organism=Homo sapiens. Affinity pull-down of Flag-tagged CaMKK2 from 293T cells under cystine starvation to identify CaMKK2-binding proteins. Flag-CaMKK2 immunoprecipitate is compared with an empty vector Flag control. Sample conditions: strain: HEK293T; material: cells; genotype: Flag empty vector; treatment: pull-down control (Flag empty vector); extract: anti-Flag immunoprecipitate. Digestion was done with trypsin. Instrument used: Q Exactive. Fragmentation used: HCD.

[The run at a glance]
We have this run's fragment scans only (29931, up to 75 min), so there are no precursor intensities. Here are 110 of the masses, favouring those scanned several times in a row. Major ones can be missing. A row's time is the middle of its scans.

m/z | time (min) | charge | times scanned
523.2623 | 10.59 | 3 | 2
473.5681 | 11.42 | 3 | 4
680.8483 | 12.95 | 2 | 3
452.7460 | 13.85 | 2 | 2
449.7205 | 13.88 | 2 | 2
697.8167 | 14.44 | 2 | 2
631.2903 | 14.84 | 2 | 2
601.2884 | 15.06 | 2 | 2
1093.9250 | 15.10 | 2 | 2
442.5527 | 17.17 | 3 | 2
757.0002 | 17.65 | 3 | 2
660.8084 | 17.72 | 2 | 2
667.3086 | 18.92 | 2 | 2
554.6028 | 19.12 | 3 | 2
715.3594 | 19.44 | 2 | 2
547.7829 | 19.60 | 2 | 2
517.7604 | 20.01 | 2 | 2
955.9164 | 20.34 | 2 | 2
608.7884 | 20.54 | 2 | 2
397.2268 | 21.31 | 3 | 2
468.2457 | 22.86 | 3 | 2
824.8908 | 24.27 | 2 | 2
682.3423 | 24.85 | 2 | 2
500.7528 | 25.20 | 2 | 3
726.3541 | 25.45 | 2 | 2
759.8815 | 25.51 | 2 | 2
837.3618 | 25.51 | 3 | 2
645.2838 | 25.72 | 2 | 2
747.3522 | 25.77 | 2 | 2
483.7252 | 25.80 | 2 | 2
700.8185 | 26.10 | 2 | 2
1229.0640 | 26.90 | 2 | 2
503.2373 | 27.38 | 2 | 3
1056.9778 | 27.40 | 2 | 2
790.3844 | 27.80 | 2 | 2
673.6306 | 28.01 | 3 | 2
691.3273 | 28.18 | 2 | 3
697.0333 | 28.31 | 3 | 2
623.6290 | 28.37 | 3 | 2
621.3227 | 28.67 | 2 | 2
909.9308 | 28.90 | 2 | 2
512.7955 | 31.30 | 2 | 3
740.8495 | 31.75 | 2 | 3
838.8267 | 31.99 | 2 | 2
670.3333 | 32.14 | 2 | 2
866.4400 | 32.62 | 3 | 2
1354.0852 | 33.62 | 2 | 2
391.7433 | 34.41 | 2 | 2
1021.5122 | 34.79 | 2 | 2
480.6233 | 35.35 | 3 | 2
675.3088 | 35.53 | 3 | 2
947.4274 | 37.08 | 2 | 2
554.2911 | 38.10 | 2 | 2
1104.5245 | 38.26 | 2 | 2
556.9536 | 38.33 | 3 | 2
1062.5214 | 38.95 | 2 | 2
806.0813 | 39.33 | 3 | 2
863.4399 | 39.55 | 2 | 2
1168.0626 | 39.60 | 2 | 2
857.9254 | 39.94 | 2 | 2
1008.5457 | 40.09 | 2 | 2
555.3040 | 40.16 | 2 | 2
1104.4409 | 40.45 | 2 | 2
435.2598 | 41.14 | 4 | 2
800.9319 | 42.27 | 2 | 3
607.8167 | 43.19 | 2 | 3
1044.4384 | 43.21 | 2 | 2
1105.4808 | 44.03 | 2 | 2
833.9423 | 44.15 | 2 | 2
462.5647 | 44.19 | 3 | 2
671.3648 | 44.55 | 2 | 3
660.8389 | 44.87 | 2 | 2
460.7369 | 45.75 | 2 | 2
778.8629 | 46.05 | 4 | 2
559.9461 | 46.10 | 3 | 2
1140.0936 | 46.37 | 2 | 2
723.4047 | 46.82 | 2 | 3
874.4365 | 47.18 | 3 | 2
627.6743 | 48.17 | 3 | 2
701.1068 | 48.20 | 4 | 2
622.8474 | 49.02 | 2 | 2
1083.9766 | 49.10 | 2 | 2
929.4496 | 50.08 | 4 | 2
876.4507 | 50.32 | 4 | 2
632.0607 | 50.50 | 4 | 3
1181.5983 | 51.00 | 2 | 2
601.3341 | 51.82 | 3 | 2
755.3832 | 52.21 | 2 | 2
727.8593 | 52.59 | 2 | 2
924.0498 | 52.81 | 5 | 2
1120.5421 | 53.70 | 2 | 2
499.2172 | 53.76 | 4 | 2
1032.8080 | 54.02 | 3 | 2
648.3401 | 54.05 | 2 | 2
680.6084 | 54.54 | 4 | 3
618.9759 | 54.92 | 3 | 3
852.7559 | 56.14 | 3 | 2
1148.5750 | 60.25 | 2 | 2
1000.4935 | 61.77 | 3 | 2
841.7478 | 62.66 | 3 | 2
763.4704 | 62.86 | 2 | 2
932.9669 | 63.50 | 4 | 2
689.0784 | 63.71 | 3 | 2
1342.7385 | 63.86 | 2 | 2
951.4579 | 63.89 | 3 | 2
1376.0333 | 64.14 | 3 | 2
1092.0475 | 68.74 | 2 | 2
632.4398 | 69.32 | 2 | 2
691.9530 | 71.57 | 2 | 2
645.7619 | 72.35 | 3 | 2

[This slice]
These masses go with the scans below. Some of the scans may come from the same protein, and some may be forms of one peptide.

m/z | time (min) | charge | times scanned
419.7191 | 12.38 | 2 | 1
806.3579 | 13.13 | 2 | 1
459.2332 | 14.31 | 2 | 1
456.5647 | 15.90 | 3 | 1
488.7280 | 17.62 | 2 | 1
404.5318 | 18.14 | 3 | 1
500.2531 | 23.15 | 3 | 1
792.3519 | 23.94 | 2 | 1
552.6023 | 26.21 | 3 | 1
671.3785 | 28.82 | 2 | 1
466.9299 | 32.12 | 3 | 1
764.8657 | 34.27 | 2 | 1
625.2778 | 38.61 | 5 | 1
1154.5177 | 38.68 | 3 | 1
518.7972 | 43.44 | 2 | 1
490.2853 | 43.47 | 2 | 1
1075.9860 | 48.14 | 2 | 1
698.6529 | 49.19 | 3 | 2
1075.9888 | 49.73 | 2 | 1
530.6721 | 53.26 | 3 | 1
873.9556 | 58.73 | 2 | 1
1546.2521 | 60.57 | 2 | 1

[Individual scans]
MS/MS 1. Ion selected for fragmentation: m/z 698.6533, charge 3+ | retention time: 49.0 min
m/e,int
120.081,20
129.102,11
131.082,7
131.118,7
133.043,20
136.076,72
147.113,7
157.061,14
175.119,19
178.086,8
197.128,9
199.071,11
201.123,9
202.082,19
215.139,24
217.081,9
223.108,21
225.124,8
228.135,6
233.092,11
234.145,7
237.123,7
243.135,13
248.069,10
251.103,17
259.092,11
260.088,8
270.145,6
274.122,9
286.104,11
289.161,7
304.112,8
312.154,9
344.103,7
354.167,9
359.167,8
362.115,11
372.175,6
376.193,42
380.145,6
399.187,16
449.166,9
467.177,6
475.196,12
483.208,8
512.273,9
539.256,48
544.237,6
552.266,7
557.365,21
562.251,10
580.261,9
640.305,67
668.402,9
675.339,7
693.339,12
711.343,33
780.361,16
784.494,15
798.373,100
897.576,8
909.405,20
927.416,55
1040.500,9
Top candidate: YSESLLC(cam)SNLESATYSNR
Chance of being right: 99%
Other candidates: nothing close
From: Mitochondrial import receptor subunit TOM34 (TOMM34, Q15785)
Ion assignments:
798.373: y7
136.076: immonium Y
640.305: y5
927.416: y8
539.256: y4
376.193: y3
711.343: y6
215.139: internal LE-28
223.108: a2
909.405: y8-18
133.043: immonium C(cam)
175.119: y1
202.082: internal SN
251.103: b2
780.361: y7-18
243.135: internal LE
693.339: b6
475.196: internal LC(cam)SN
233.092: b2-18
199.071: internal SE-18
362.115: internal C(cam)SN
286.104: internal SES-18
562.251: b5-18
248.069: internal C(cam)S
274.122: internal LC(cam)
1040.500: y9
201.123: internal SL
580.261: b5
217.081: internal SE
449.166: b4-18
359.167: y3-17
225.124: internal LE-18
304.112: internal SES
552.266: a5
675.339: b6-18
344.103: internal C(cam)SN-18
289.161: y2
467.177: b4
228.135: internal NL
380.145: b3

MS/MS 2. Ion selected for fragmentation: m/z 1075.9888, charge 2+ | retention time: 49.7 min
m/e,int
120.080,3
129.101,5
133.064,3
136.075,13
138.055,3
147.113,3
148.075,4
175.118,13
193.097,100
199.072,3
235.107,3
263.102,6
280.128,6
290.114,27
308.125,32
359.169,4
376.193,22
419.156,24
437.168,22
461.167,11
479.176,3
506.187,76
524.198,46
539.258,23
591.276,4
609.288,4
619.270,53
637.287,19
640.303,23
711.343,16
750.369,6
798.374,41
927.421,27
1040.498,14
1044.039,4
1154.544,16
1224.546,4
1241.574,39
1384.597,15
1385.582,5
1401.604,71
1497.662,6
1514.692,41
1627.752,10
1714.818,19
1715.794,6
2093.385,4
Relative to scan 1, this peptide measures about 57.02 Da heavier. Shared peaks include that scan's y1, y3, y4, y5, y6, y7, y8 and y9. Moved by the same mass: scan 1's b2 to 308.125, b3 to 437.168, b4 to 524.198, b5 to 637.287, b6 to 750.369.
Top candidate: (cam)-YSESLLC(cam)SNLESATYSNR
Chance of being right: 75%
Other candidates: nothing close
From: Mitochondrial import receptor subunit TOM34 (TOMM34, Q15785), if the peptide is right
Ion assignments:
193.097: a1
506.187: b4-18
1401.604: y12
619.270: b5-18
524.198: b4
1514.692: y13
798.374: y7
1241.574: y11
308.125: b2
290.114: b2-18
927.421: y8
419.156: b3-18
640.303: y5
539.258: y4
376.193: y3
437.168: b3
637.287: b5
1714.818: y15
711.343: y6
1154.544: y10
1384.597: y12-17
1040.498: y9
136.075: immonium Y
175.118: y1
1497.662: y13-17
280.128: a2
750.369: b6
609.288: a5
1224.546: b10
359.169: y3-17

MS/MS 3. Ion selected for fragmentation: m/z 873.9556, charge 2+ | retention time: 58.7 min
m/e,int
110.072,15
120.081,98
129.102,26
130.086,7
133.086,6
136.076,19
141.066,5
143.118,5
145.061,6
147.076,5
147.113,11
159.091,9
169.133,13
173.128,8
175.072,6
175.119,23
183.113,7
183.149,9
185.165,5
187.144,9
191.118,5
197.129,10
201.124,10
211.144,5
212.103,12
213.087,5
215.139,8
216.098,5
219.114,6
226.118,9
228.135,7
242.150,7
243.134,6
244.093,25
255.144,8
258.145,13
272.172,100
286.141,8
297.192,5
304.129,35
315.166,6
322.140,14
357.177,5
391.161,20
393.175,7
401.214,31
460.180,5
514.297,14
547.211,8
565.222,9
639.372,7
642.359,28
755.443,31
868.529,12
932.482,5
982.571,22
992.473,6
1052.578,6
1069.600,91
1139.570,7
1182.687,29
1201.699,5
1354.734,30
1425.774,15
Top candidate: SSFAD(cam)ISNLLQIEPR
Chance of being right: 90%
Other candidates: nothing close
From: Mitochondrial import receptor subunit TOM34 (TOMM34, Q15785)
Ion assignments:
272.172: y2
120.081: immonium F
1069.600: y9
304.129: b3-18
401.214: y3
755.443: y6
1354.734: y11
1182.687: y10
642.359: y5
244.093: internal AD(cam)
175.119: y1
982.571: y8
391.161: internal FAD(cam)
1425.774: y12
514.297: y4
322.140: b3
258.145: internal D(cam)I-28
868.529: y7
201.124: internal IS
565.222: b5
547.211: b5-18
215.139: internal IE-28
255.144: y2-17
286.141: internal D(cam)I
173.128: internal IS-28
242.150: internal LQ
183.113: internal IS-18
228.135: internal NL
393.175: b4
992.473: b9
315.166: internal ISN
219.114: internal FA
175.072: b2
243.134: internal IE
1052.578: y9-17
216.098: internal AD(cam)-28
357.177: internal AD(cam)I
191.118: internal FA-28
147.076: a2

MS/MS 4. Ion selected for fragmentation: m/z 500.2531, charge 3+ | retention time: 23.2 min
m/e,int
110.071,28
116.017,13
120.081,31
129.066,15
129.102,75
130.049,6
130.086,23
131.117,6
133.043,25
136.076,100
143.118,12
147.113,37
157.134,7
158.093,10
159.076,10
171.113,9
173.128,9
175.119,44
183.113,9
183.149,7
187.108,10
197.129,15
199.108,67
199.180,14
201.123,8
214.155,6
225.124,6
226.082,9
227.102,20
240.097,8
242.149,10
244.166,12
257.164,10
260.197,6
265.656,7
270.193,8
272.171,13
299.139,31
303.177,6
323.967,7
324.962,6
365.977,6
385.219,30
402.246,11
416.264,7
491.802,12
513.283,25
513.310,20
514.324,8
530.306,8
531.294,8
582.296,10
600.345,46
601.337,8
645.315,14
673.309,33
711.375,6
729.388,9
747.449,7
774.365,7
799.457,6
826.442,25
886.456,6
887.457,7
Top candidate: RLDQC(cam)PESPLQR
Chance of being right: 99%
Other candidates: nothing close
From: Keratinocyte proline-rich protein (KPRP, Q5T749) (or a close relative), a common contaminant
Ion assignments:
600.345: y5
175.119: y1
673.309: b5
385.219: b3
133.043: immonium C(cam)
513.283: b4
826.442: y7
513.310: y4
645.315: a5
158.093: y1-17
729.388: y6
270.193: b2
416.264: y3
711.375: y6-18
303.177: y2

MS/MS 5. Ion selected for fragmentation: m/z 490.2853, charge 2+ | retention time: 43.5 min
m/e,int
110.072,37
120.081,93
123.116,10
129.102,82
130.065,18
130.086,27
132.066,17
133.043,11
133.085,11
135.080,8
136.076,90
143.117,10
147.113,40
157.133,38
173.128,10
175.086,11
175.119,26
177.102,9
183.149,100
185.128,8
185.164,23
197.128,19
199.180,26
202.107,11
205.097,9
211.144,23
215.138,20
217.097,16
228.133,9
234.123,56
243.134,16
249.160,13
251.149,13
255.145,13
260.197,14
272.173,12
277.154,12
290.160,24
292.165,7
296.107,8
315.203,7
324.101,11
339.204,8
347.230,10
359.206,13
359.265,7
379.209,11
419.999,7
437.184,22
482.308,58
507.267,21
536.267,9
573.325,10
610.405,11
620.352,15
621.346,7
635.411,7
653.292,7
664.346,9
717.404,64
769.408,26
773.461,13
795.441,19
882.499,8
Top candidate: ALC(cam)YLVLK
Chance of being right: 98%
Other candidates: nothing close
From: Mitochondrial import receptor subunit TOM34 (TOMM34, Q15785)
Ion assignments:
136.076: immonium Y
129.102: y1-18
147.113: y1
157.133: a2
130.086: y1-17
795.441: y6
260.197: y2
133.043: immonium C(cam)
185.128: b2
359.265: y3
635.411: y5

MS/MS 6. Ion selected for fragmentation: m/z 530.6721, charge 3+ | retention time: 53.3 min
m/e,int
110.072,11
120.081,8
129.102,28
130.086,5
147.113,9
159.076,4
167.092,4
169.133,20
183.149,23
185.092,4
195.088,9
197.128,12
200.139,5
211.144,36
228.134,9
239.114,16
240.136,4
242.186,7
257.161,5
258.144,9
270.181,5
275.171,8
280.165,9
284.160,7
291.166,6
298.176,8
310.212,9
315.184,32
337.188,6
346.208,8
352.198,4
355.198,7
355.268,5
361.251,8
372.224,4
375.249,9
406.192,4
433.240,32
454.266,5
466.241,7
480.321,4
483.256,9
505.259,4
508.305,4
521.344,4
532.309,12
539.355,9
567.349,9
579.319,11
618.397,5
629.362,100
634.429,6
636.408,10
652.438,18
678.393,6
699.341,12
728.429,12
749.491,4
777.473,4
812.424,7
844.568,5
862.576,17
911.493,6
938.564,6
Top candidate: LKLPSIPLVPVSAQK
Chance of being right: 99%
Other candidates: nothing close
From: Mitochondrial import receptor subunit TOM34 (TOMM34, Q15785)
Ion assignments:
629.362: y6
211.144: internal LP
433.240: y4
315.184: y6^2
129.102: y1-18
183.149: internal LP-28
169.133: b3-18^2
652.438: b6
862.576: b8
728.429: y7
532.309: y5
197.128: internal VP
539.355: b5
375.249: b7^2
258.144: y2-17
147.113: y1
483.256: internal PVSAQ
310.212: internal PLV
280.165: internal LPS-18
275.171: y2
298.176: internal LPS
346.208: y3
242.186: b2
355.198: internal PVSA
284.160: internal PVS
938.564: y9
634.429: b6-18
130.086: y1-17
355.268: b3
270.181: b5^2
257.161: y2-18
844.568: b8-18
185.092: internal PS
159.076: internal SA
749.491: b7
521.344: b5-18

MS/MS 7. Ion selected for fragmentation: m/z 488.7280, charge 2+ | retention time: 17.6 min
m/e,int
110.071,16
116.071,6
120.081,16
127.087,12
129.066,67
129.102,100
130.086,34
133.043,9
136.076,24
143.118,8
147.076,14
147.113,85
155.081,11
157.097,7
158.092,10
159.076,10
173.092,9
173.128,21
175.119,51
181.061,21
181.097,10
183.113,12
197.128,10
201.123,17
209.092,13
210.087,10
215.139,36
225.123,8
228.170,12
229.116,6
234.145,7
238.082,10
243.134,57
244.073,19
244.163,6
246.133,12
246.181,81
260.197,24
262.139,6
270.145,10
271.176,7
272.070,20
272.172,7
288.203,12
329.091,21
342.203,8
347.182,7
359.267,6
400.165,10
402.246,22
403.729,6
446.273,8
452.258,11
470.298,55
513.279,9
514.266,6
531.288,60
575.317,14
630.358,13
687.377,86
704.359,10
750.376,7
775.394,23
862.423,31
Top candidate: EC(cam)GVENIR
Chance of being right: 99%
Other candidates: nothing close
From: Ferrochelatase, mitochondrial (FECH, P22830)
Ion assignments:
687.377: y6
531.288: y4
175.119: y1
402.246: y3
329.091: b3-18
272.070: b2-18
630.358: y5
288.203: y2
158.092: y1-17
513.279: y4-18
133.043: immonium C(cam)
271.176: y2-17
514.266: y4-17

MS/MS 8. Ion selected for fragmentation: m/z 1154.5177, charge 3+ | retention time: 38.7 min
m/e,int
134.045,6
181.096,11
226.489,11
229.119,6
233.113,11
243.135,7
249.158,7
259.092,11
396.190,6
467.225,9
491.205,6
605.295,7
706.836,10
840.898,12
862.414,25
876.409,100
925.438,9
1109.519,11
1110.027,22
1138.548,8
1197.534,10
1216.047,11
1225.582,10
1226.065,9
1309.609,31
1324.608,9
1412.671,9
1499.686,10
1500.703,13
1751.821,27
Top candidate: no confident match

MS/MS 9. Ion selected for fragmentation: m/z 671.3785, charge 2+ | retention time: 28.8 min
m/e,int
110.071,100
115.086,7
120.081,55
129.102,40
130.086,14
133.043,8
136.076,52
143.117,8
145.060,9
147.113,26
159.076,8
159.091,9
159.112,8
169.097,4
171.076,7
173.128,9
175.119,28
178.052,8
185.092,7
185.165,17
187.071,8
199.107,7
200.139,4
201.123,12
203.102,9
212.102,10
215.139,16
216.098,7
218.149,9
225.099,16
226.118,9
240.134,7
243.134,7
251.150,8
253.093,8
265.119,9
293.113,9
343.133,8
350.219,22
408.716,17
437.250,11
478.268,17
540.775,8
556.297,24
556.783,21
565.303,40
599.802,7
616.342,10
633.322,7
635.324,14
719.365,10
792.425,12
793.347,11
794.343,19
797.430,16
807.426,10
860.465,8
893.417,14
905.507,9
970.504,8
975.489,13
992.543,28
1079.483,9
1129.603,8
Top candidate: VIHSILNSPYAK
Chance of being right: 99%
Other candidates: nothing close
From: Tubulin gamma-1 chain (TUBG1, P23258) (or a close relative)
Ion assignments:
110.071: immonium H
136.076: immonium Y
129.102: y1-18
565.303: y5
992.543: y9
147.113: y1
556.297: y10-18^2
350.219: b3
556.783: y10-17^2
185.165: a2
478.268: y4
225.099: internal HS
130.086: y1-17
792.425: y7
201.123: y2-17
437.250: b4
218.149: y2
905.507: y8
251.150: internal IH
1129.603: y10
185.092: internal SP
200.139: y2-18

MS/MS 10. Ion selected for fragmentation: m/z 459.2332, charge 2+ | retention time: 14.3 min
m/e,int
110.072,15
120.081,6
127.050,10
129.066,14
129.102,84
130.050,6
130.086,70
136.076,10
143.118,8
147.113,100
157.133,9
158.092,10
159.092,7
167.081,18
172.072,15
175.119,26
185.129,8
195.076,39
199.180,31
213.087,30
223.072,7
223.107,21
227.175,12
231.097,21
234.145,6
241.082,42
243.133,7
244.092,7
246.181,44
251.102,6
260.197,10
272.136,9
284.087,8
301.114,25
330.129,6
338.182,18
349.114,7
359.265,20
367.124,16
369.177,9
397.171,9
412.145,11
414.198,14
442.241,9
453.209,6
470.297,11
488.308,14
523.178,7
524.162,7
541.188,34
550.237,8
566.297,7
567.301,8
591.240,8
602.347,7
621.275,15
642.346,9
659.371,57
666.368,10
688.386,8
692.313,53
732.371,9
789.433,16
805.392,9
Top candidate: EEGNELVK
Chance of being right: 99%
Other candidates: nothing close
From: Mitochondrial import receptor subunit TOM34 (TOMM34, Q15785)
Ion assignments:
147.113: y1
129.102: y1-18
130.086: y1-17
659.371: y6
246.181: y2
241.082: b2-18
541.188: b5-18
301.114: internal EGN
231.097: a2
359.265: y3
488.308: y4
414.198: internal GNEL
412.145: b4-18
470.297: y4-18
642.346: y6-17
602.347: y5

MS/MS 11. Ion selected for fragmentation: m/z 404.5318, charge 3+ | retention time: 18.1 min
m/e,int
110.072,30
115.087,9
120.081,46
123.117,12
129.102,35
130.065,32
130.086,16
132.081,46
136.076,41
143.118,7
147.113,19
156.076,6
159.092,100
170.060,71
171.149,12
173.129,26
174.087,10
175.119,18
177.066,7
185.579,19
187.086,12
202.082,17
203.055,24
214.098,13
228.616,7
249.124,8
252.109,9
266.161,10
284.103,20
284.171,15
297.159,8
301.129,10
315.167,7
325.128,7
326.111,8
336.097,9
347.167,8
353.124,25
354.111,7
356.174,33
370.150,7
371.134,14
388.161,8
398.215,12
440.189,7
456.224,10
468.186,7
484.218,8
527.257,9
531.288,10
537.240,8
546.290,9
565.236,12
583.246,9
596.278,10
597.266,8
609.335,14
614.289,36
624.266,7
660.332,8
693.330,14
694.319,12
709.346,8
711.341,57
Top candidate: WNSLPSENHK
Chance of being right: 99%
Other candidates: nothing close
From: Mitochondrial import receptor subunit TOM34 (TOMM34, Q15785)
Ion assignments:
159.092: immonium W
711.341: y6
614.289: y5
129.102: y1-18
356.174: y6^2
110.072: immonium H
284.103: b2-17
147.113: y1
202.082: internal NS
130.086: y1-17
284.171: y2
693.330: y6-18
371.134: b3-17
694.319: y6-17
565.236: internal PSENH
398.215: y3
266.161: y2-18
596.278: y5-18
174.087: internal NS-28
301.129: b2
527.257: y4
252.109: internal NH
388.161: b3
597.266: y5-17
347.167: y6-18^2
484.218: b4-17
370.150: b3-18
468.186: internal SENH
315.167: internal NSL

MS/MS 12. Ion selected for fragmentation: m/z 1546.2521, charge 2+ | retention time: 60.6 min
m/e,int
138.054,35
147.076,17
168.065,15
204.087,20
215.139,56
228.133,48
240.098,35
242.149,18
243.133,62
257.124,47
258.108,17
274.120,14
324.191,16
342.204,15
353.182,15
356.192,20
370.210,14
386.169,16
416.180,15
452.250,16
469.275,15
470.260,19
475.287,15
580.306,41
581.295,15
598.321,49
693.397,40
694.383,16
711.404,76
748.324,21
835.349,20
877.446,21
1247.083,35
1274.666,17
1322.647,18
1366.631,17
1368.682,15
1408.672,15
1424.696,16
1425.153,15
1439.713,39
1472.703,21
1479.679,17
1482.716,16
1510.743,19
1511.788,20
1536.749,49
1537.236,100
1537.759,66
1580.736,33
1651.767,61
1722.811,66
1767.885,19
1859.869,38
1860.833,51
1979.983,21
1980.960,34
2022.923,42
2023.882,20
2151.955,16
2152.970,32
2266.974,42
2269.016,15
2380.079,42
Top candidate: EIVQQLIDEYHAATRPDYISWGTQEQ at M+1
Chance of being right: 98%
Other candidates: nothing close
From: Tubulin gamma-1 chain (TUBG1, P23258)
Ion assignments:
1537.236: precursor-17^2
711.404: b6
1722.811: y15
243.133: b2
1651.767: y14
215.139: a2
598.321: b5
1536.749: precursor-18^2
228.133: internal VQ
257.124: internal QQ
2380.079: y20
2022.923: y17
2266.974: y19
580.306: b5-18
693.397: b6-18
1439.713: b12
1859.869: y16
1247.083: y21^2
1580.736: y13
2152.970: y18+i
1979.983: b17
748.324: y6
1472.703: b25^2
356.192: internal VQQ
835.349: y7
470.260: b4
1767.885: b15
1510.743: b13
242.149: internal QL
1479.679: y12
258.108: y2-18
1366.631: y23-17^2
147.076: y1
386.169: y3-18
2151.955: y18
694.383: b6-17
1424.696: y24^2
452.250: b4-18
324.191: b3-18
342.204: b3
416.180: internal GTQE
1368.682: b11
581.295: b5-17
469.275: internal IVQQ
370.210: internal QQL
274.120: internal SW

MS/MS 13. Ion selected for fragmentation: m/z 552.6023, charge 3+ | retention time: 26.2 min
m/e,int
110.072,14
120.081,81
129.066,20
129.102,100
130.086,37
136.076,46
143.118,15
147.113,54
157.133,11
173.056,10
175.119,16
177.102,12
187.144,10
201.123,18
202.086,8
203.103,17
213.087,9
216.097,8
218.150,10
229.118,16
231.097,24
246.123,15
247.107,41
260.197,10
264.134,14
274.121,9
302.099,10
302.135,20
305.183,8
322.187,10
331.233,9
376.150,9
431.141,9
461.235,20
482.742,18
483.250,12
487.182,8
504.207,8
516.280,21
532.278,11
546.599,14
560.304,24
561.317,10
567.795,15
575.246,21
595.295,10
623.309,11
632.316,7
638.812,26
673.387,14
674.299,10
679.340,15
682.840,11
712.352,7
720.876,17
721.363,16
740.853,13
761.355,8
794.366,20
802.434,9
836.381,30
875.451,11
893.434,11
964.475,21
Top candidate: QYTEAVKDC(cam)TEALK
Chance of being right: 99%
Other candidates: nothing close
From: Mitochondrial import receptor subunit TOM34 (TOMM34, Q15785)
Ion assignments:
129.102: y1-18
147.113: y1
136.076: immonium Y
130.086: y1-17
836.381: y7
575.246: b5-18
964.475: y8
302.135: internal TEA
482.742: y8^2
567.795: y10^2
546.599: precursor-18^3
264.134: a2
532.278: y9^2
682.840: y12^2
623.309: y11-18^2
260.197: y2
274.121: b2-18
331.233: y3
376.150: b3-17
504.207: b4-18
632.316: y11^2

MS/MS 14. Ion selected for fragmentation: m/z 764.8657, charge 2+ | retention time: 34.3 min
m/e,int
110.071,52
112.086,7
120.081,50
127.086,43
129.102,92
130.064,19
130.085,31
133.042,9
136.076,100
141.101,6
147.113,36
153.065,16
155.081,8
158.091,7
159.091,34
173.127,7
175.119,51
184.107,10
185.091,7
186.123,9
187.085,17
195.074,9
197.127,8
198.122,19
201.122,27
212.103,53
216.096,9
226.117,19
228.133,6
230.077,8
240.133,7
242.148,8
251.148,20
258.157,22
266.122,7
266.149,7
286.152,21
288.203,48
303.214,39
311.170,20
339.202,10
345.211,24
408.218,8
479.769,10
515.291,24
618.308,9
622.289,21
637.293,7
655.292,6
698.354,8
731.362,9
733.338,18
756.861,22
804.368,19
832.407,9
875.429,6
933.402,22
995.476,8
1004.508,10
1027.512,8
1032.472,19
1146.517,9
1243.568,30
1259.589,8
Top candidate: VWPNVEADGSEPTK
Chance of being right: 99%
Other candidates: nothing close
From: Phosphatidylinositol 3-kinase catalytic subunit type 3 (PIK3C3, Q8NEB9)
Ion assignments:
129.102: y1-18
147.113: y1
159.091: immonium W
130.085: y1-17
1243.568: y12
345.211: y3
933.402: y9
258.157: a2
622.289: y12^2
286.152: b2
311.170: internal PNV
1032.472: y10
804.368: y8
1146.517: y11
618.308: y6

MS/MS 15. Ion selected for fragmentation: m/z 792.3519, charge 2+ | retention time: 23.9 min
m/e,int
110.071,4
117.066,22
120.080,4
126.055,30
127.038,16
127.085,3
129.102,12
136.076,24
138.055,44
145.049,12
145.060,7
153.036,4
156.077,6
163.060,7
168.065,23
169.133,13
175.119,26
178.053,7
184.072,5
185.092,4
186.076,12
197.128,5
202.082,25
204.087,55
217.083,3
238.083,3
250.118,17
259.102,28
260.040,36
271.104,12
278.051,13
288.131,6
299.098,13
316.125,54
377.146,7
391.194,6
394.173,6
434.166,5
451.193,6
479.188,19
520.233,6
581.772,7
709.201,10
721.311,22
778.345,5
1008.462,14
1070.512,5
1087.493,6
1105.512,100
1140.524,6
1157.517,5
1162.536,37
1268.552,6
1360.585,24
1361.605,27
Top candidate: (cam)-SGNYPSSLSNETDR
Chance of being right: 85%
Other candidates: nothing close
From: LanC-like protein 2 (LANCL2, Q9NS86)
Ion assignments:
1105.512: y10
316.125: b3
175.119: y1
202.082: b2
136.076: immonium Y
721.311: y6
117.066: a1
479.188: b4
1008.462: y9
299.098: b3-17
145.060: b1
288.131: a3
520.233: y4
391.194: y3
451.193: a4
1087.493: y10-18
184.072: b2-18
185.092: internal PS
217.083: internal TD

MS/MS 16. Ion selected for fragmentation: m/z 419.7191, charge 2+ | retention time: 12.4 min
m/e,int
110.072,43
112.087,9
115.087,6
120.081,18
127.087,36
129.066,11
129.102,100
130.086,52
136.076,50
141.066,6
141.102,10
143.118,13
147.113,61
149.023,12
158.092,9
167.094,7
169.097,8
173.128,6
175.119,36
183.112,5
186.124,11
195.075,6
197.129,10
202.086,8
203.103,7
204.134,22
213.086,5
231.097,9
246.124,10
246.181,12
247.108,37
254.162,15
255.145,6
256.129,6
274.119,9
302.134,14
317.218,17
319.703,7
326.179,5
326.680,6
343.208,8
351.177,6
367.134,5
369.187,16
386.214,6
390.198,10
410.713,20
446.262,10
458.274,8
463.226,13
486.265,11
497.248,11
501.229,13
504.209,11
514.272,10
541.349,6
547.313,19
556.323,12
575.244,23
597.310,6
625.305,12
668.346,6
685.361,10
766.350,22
Top candidate: QYTEAVK
Chance of being right: 99%
Other candidates: nothing close
From: Mitochondrial import receptor subunit TOM34 (TOMM34, Q15785)
Ion assignments:
129.102: y1-18
147.113: y1
130.086: y1-17
136.076: immonium Y
575.244: b5-18
410.713: precursor-18^2
547.313: y5
317.218: y3
302.134: internal TEA
246.181: y2
504.209: b4-18
446.262: y4
274.119: b2-18
Apparently also in the isolation window: RPDQQLQGEGK/3 at m/z 419.22, with y2 204.134, b2 254.162, b3 369.187, y4 390.198, b4 497.248, b5 625.305

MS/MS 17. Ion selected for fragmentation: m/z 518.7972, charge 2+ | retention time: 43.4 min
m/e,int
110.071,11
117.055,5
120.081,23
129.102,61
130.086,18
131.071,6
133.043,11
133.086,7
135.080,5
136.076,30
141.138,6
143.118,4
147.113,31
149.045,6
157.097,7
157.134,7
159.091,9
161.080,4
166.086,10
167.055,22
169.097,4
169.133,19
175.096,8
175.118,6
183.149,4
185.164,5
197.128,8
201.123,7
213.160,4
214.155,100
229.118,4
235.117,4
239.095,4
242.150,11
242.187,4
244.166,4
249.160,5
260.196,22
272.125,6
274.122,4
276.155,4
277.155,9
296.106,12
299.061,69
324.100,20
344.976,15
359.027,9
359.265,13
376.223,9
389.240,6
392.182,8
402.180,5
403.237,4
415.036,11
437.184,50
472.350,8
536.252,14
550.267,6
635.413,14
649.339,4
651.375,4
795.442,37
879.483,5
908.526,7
Compared with scan 5, the neutral mass is about 57.02 Da heavier. The peaks in common include that scan's y1, y2, y3, y5 and y6. Shifted by that mass: that scan's b2 to 242.150.
Top candidate: (cam)-ALC(cam)YLVLK
Chance of being right: 85%
Other candidates: nothing close
From: Mitochondrial import receptor subunit TOM34 (TOMM34, Q15785)
Ion assignments:
214.155: a2
129.102: y1-18
437.184: internal LC(cam)Y
795.442: y6
147.113: y1
136.076: immonium Y
260.196: y2
130.086: y1-17
536.252: internal C(cam)YLV
635.413: y5
359.265: y3
242.150: b2
133.043: immonium C(cam)
376.223: internal YLV
472.350: y4
908.526: y7
550.267: internal LC(cam)YL
402.180: b3
242.187: y2-18

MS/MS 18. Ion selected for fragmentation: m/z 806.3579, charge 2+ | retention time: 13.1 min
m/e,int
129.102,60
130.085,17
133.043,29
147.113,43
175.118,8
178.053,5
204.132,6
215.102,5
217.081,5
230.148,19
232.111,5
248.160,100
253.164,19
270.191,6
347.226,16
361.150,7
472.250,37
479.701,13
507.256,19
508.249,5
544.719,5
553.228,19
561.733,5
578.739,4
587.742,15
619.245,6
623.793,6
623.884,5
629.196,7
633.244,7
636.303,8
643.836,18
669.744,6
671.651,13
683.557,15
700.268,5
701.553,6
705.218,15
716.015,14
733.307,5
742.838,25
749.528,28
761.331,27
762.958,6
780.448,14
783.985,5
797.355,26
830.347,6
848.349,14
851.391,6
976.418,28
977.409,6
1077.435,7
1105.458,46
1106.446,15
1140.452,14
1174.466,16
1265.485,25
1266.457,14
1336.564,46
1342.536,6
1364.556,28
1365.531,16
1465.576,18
Top candidate: LRSDC(cam)ESQEC(cam)VTK
Chance of being right: 99%
Other candidates: nothing close
From: LanC-like protein 2 (LANCL2, Q9NS86)
Ion assignments:
248.160: y2
129.102: y1-18
1105.458: b9
1336.564: a11
147.113: y1
472.250: b4
133.043: immonium C(cam)
976.418: b8
1364.556: b11
761.331: b6
797.355: precursor-18^2
1265.485: b10
553.228: b9^2
230.148: y2-18
253.164: b2-17
507.256: y4
1465.576: b12
130.085: y1-17
347.226: y3
848.349: b7
1140.452: y9
479.701: b8-18^2
636.303: y5
633.244: b10^2
1342.536: y11
851.391: y7
270.191: b2
830.347: b7-18
619.245: y10-18^2
733.307: b12^2
544.719: b9-17^2
217.081: internal ES
561.733: y9-18^2

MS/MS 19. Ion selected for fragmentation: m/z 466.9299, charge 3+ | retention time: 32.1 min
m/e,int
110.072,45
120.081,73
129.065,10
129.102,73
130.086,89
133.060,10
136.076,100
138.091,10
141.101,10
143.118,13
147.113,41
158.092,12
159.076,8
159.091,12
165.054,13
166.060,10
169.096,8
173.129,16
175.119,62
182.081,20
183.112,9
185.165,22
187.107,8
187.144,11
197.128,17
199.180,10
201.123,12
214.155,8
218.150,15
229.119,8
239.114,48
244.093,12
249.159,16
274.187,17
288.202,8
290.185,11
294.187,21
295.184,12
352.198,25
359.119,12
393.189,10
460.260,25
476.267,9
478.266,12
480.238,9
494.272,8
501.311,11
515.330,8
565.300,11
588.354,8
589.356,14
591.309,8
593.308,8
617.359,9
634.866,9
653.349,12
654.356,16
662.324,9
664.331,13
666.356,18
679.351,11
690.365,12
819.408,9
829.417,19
Compared with scan 9, this peptide measures about 57.03 Da heavier. Recurring here: scan 9's y1, y2, y4 and y5. Shifted by that mass: scan 9's b4 to 494.272.
Top candidate: (cam)-VIHSILNSPYAK
Chance of being right: 50%
Other candidates: VIH(cam)SILNSPYAK, probability 20%
The fragments leave the site open.
From: Tubulin gamma-1 chain (TUBG1, P23258) (or a close relative), if the peptide is right
Ion assignments (first sequence):
136.076: immonium Y
130.086: y1-17
129.102: a1
110.072: immonium H
147.113: y1
218.150: y2
201.123: y2-17
478.266: y4
679.351: y6
565.300: y5
476.267: b4-18
662.324: y6-17
494.272: b4

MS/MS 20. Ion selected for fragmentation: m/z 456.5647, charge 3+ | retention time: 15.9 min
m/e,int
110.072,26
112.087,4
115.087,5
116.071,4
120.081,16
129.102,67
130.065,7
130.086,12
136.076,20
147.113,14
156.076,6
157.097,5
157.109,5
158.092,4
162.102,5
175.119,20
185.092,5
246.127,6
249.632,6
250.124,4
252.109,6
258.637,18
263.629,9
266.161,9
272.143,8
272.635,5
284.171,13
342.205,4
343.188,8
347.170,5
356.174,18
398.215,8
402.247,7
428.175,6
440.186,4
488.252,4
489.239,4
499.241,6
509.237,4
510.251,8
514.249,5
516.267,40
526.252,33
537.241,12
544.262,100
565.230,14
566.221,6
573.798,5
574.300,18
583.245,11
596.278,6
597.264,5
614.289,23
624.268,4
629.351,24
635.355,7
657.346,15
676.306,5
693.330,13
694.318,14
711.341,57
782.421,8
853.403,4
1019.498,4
Relative to scan 11, the neutral mass is about 156.10 Da heavier. Recurring here: that scan's y1, y2, y3, y5, y6 and y6^2. Shifted by that mass: scan 11's b3 to 544.262 (b4 here).
Top candidate: RWNSLPSENHK
Chance of being right: 99%
Other candidates: nothing close
From: Mitochondrial import receptor subunit TOM34 (TOMM34, Q15785)
Ion assignments:
544.262: b4
129.102: y1-18
711.341: y6
516.267: a4
526.252: b4-18
110.072: immonium H
629.351: a5
614.289: y5
356.174: y6^2
657.346: b5
147.113: y1
694.318: y6-17
284.171: y2
693.330: y6-18
130.086: y1-17
263.629: b4-18^2
266.161: y2-18
398.215: y3
343.188: b2
252.109: internal NH
428.175: internal PSEN
596.278: y5-18
597.264: y5-17
185.092: internal PS
272.635: b4^2
347.170: y6-18^2
157.097: internal PS-28
112.087: immonium R-17

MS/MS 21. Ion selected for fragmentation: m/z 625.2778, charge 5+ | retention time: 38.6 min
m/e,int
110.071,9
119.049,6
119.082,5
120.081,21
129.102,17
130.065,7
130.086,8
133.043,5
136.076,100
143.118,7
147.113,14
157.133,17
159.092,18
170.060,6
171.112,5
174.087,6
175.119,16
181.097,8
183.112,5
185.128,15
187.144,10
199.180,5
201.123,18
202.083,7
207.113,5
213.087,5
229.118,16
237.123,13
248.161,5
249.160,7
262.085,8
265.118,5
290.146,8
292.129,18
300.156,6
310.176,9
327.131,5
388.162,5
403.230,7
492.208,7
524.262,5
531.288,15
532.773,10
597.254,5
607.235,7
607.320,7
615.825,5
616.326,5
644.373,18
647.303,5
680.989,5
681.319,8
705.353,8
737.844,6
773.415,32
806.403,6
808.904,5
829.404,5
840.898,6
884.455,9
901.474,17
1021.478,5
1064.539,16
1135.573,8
Top candidate: no peptide assigned

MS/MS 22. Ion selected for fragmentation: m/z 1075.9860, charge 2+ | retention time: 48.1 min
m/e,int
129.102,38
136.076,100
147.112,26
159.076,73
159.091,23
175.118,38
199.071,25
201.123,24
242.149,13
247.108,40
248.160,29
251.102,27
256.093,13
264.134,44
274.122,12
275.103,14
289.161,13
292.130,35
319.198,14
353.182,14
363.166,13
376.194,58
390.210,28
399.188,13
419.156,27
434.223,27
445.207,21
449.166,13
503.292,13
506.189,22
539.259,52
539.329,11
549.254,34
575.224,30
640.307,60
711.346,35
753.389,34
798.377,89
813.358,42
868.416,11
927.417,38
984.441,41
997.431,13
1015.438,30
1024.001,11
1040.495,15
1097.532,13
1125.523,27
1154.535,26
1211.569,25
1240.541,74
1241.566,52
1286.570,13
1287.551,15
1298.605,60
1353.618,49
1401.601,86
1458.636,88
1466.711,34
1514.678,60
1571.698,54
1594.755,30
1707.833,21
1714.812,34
Against scan 1, the neutral mass is about 57.02 Da heavier. Shared peaks include that scan's y2, y3, y4, y5, y6, y7, y8 and y9.
Top candidate: YSE(cam)SLLC(cam)SNLESATYSNR
Chance of being right: 85%
Other candidates: nothing close
From: Mitochondrial import receptor subunit TOM34 (TOMM34, Q15785)
Ion assignments:
136.076: immonium Y
798.377: y7
1401.601: y12
159.076: internal SA
640.307: y5
1514.678: y13
376.194: y3
1241.566: y11
539.259: y4
1353.618: b11
927.417: y8
175.118: y1
711.346: y6
1714.812: y15
419.156: b3-18
251.102: b2
1154.535: y10
201.123: internal SL
506.189: b4-18
1040.495: y9
289.161: y2
997.431: b8
274.122: internal LC(cam)

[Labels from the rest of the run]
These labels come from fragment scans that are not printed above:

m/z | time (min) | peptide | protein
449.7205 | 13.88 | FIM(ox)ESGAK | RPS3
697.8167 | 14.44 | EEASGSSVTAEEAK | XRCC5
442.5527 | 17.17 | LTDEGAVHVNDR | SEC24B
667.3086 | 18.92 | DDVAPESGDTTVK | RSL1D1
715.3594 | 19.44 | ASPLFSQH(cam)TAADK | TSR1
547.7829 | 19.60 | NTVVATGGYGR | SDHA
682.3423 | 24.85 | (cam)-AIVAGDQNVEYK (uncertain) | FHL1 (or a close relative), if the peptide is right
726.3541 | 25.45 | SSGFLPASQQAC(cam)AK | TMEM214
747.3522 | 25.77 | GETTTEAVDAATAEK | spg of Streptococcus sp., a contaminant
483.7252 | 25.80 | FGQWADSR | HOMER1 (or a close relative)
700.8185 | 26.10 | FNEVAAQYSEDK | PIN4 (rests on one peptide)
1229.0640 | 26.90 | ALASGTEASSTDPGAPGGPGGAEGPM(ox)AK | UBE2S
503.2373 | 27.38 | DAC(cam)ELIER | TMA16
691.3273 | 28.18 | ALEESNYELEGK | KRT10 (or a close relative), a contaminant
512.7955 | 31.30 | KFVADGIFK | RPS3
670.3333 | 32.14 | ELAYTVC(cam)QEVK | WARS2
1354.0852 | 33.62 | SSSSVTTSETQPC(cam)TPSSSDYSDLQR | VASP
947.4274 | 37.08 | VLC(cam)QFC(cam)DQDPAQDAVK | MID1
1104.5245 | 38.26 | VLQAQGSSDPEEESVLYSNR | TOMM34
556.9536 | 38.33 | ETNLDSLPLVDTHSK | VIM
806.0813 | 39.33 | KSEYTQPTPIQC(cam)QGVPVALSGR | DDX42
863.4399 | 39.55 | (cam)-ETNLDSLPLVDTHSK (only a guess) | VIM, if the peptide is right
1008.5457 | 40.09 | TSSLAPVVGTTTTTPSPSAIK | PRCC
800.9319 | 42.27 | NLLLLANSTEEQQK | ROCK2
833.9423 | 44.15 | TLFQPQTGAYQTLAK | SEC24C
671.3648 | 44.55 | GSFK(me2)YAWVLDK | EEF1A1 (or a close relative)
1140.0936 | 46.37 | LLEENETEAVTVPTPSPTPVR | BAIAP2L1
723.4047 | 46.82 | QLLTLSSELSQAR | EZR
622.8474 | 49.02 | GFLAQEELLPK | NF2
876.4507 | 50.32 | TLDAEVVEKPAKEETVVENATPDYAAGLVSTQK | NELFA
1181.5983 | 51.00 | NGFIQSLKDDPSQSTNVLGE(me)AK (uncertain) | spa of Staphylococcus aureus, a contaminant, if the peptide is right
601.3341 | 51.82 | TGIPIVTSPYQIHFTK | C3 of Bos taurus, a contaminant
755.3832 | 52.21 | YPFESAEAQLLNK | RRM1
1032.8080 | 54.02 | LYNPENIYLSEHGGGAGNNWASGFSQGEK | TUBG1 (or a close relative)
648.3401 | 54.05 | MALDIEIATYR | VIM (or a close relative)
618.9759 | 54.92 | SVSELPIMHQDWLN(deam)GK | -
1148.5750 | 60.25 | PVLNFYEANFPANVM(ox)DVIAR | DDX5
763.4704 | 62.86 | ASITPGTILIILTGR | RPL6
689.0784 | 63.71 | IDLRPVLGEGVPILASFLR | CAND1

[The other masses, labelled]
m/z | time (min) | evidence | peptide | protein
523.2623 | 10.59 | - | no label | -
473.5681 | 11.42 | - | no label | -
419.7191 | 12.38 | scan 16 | QYTEAVK | TOMM34
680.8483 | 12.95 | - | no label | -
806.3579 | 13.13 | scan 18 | LRSDC(cam)ESQEC(cam)VTK | LANCL2
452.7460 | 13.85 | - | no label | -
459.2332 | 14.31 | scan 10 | EEGNELVK | TOMM34
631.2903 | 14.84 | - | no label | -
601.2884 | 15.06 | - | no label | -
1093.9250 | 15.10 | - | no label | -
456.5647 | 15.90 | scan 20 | RWNSLPSENHK | TOMM34
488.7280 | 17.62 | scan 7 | EC(cam)GVENIR | FECH
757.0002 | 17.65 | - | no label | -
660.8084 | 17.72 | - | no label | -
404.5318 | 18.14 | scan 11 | WNSLPSENHK | TOMM34
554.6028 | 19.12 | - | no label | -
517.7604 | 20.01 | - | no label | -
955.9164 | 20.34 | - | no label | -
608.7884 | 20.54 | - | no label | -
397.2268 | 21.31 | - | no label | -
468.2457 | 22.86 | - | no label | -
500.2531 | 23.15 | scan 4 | RLDQC(cam)PESPLQR | KPRP (or a close relative), a contaminant
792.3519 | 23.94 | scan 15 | (cam)-SGNYPSSLSNETDR | LANCL2
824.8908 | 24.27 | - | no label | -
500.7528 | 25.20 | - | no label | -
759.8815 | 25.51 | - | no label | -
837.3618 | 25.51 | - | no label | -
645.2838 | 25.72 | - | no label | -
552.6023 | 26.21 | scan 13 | QYTEAVKDC(cam)TEALK | TOMM34
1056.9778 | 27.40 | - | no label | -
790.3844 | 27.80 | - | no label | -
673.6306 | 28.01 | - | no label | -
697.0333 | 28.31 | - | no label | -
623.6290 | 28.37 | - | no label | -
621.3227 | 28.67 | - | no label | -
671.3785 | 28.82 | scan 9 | VIHSILNSPYAK | TUBG1 (or a close relative)
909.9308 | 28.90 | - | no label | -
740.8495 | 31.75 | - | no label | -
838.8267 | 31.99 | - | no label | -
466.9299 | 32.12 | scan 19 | (cam)-VIHSILNSPYAK (uncertain) | TUBG1 (or a close relative), if the peptide is right
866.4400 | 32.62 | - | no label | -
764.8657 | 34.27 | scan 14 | VWPNVEADGSEPTK | PIK3C3
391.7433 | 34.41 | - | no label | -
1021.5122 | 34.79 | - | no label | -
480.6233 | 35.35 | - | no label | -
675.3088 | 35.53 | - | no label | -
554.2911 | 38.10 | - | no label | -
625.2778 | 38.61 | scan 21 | no label | -
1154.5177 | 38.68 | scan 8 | no label | -
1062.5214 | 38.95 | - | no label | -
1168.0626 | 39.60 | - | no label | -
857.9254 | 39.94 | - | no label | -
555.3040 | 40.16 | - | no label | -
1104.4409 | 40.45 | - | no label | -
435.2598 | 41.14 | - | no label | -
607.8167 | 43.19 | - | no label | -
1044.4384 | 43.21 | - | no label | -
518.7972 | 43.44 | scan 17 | (cam)-ALC(cam)YLVLK | TOMM34
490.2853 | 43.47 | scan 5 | ALC(cam)YLVLK | TOMM34
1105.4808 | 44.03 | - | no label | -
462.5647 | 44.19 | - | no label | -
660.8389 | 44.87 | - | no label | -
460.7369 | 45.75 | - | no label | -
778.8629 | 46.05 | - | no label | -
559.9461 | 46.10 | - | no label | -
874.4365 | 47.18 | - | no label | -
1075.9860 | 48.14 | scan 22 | YSE(cam)SLLC(cam)SNLESATYSNR | TOMM34
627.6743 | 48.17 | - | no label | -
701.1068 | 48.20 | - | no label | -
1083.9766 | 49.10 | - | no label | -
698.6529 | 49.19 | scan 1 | YSESLLC(cam)SNLESATYSNR | TOMM34
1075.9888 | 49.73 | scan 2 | (cam)-YSESLLC(cam)SNLESATYSNR (uncertain) | TOMM34, if the peptide is right
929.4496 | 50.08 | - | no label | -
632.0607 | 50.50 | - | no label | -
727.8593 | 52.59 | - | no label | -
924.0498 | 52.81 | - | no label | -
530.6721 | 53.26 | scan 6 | LKLPSIPLVPVSAQK | TOMM34
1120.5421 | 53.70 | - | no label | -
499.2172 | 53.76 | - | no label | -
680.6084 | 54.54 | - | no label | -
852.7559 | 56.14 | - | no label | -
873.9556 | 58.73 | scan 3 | SSFAD(cam)ISNLLQIEPR | TOMM34
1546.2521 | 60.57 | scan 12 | EIVQQLIDEYHAATRPDYISWGTQEQ at M+1 | TUBG1
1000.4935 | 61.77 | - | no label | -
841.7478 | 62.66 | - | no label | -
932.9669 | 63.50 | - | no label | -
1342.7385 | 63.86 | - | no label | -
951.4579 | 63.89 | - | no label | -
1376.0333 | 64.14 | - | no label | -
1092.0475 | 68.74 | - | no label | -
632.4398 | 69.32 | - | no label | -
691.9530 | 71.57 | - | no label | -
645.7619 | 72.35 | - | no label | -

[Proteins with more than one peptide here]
- Scans 1, 3, 5, 6, 10, 11, 13, 16, 17, 20 and 22: 9 peptides of Mitochondrial import receptor subunit TOM34 (TOMM34, Q15785). These scans cover residues 142-167, 198-205, 216-255 and 279-293 of its 309 residues. Scan 2 may belong here too.
- Scans 9 and 12: 2 peptides of Tubulin gamma-1 chain (TUBG1, P23258). These scans cover residues 73-84 and 426-451 of its 451 residues. 1 of the peptides could also come from a close relative. Scan 19 may belong here too.
- Scans 15 and 18: 2 peptides of LanC-like protein 2 (LANCL2, Q9NS86). These scans cover residues 165-177 and 303-316 of its 450 residues.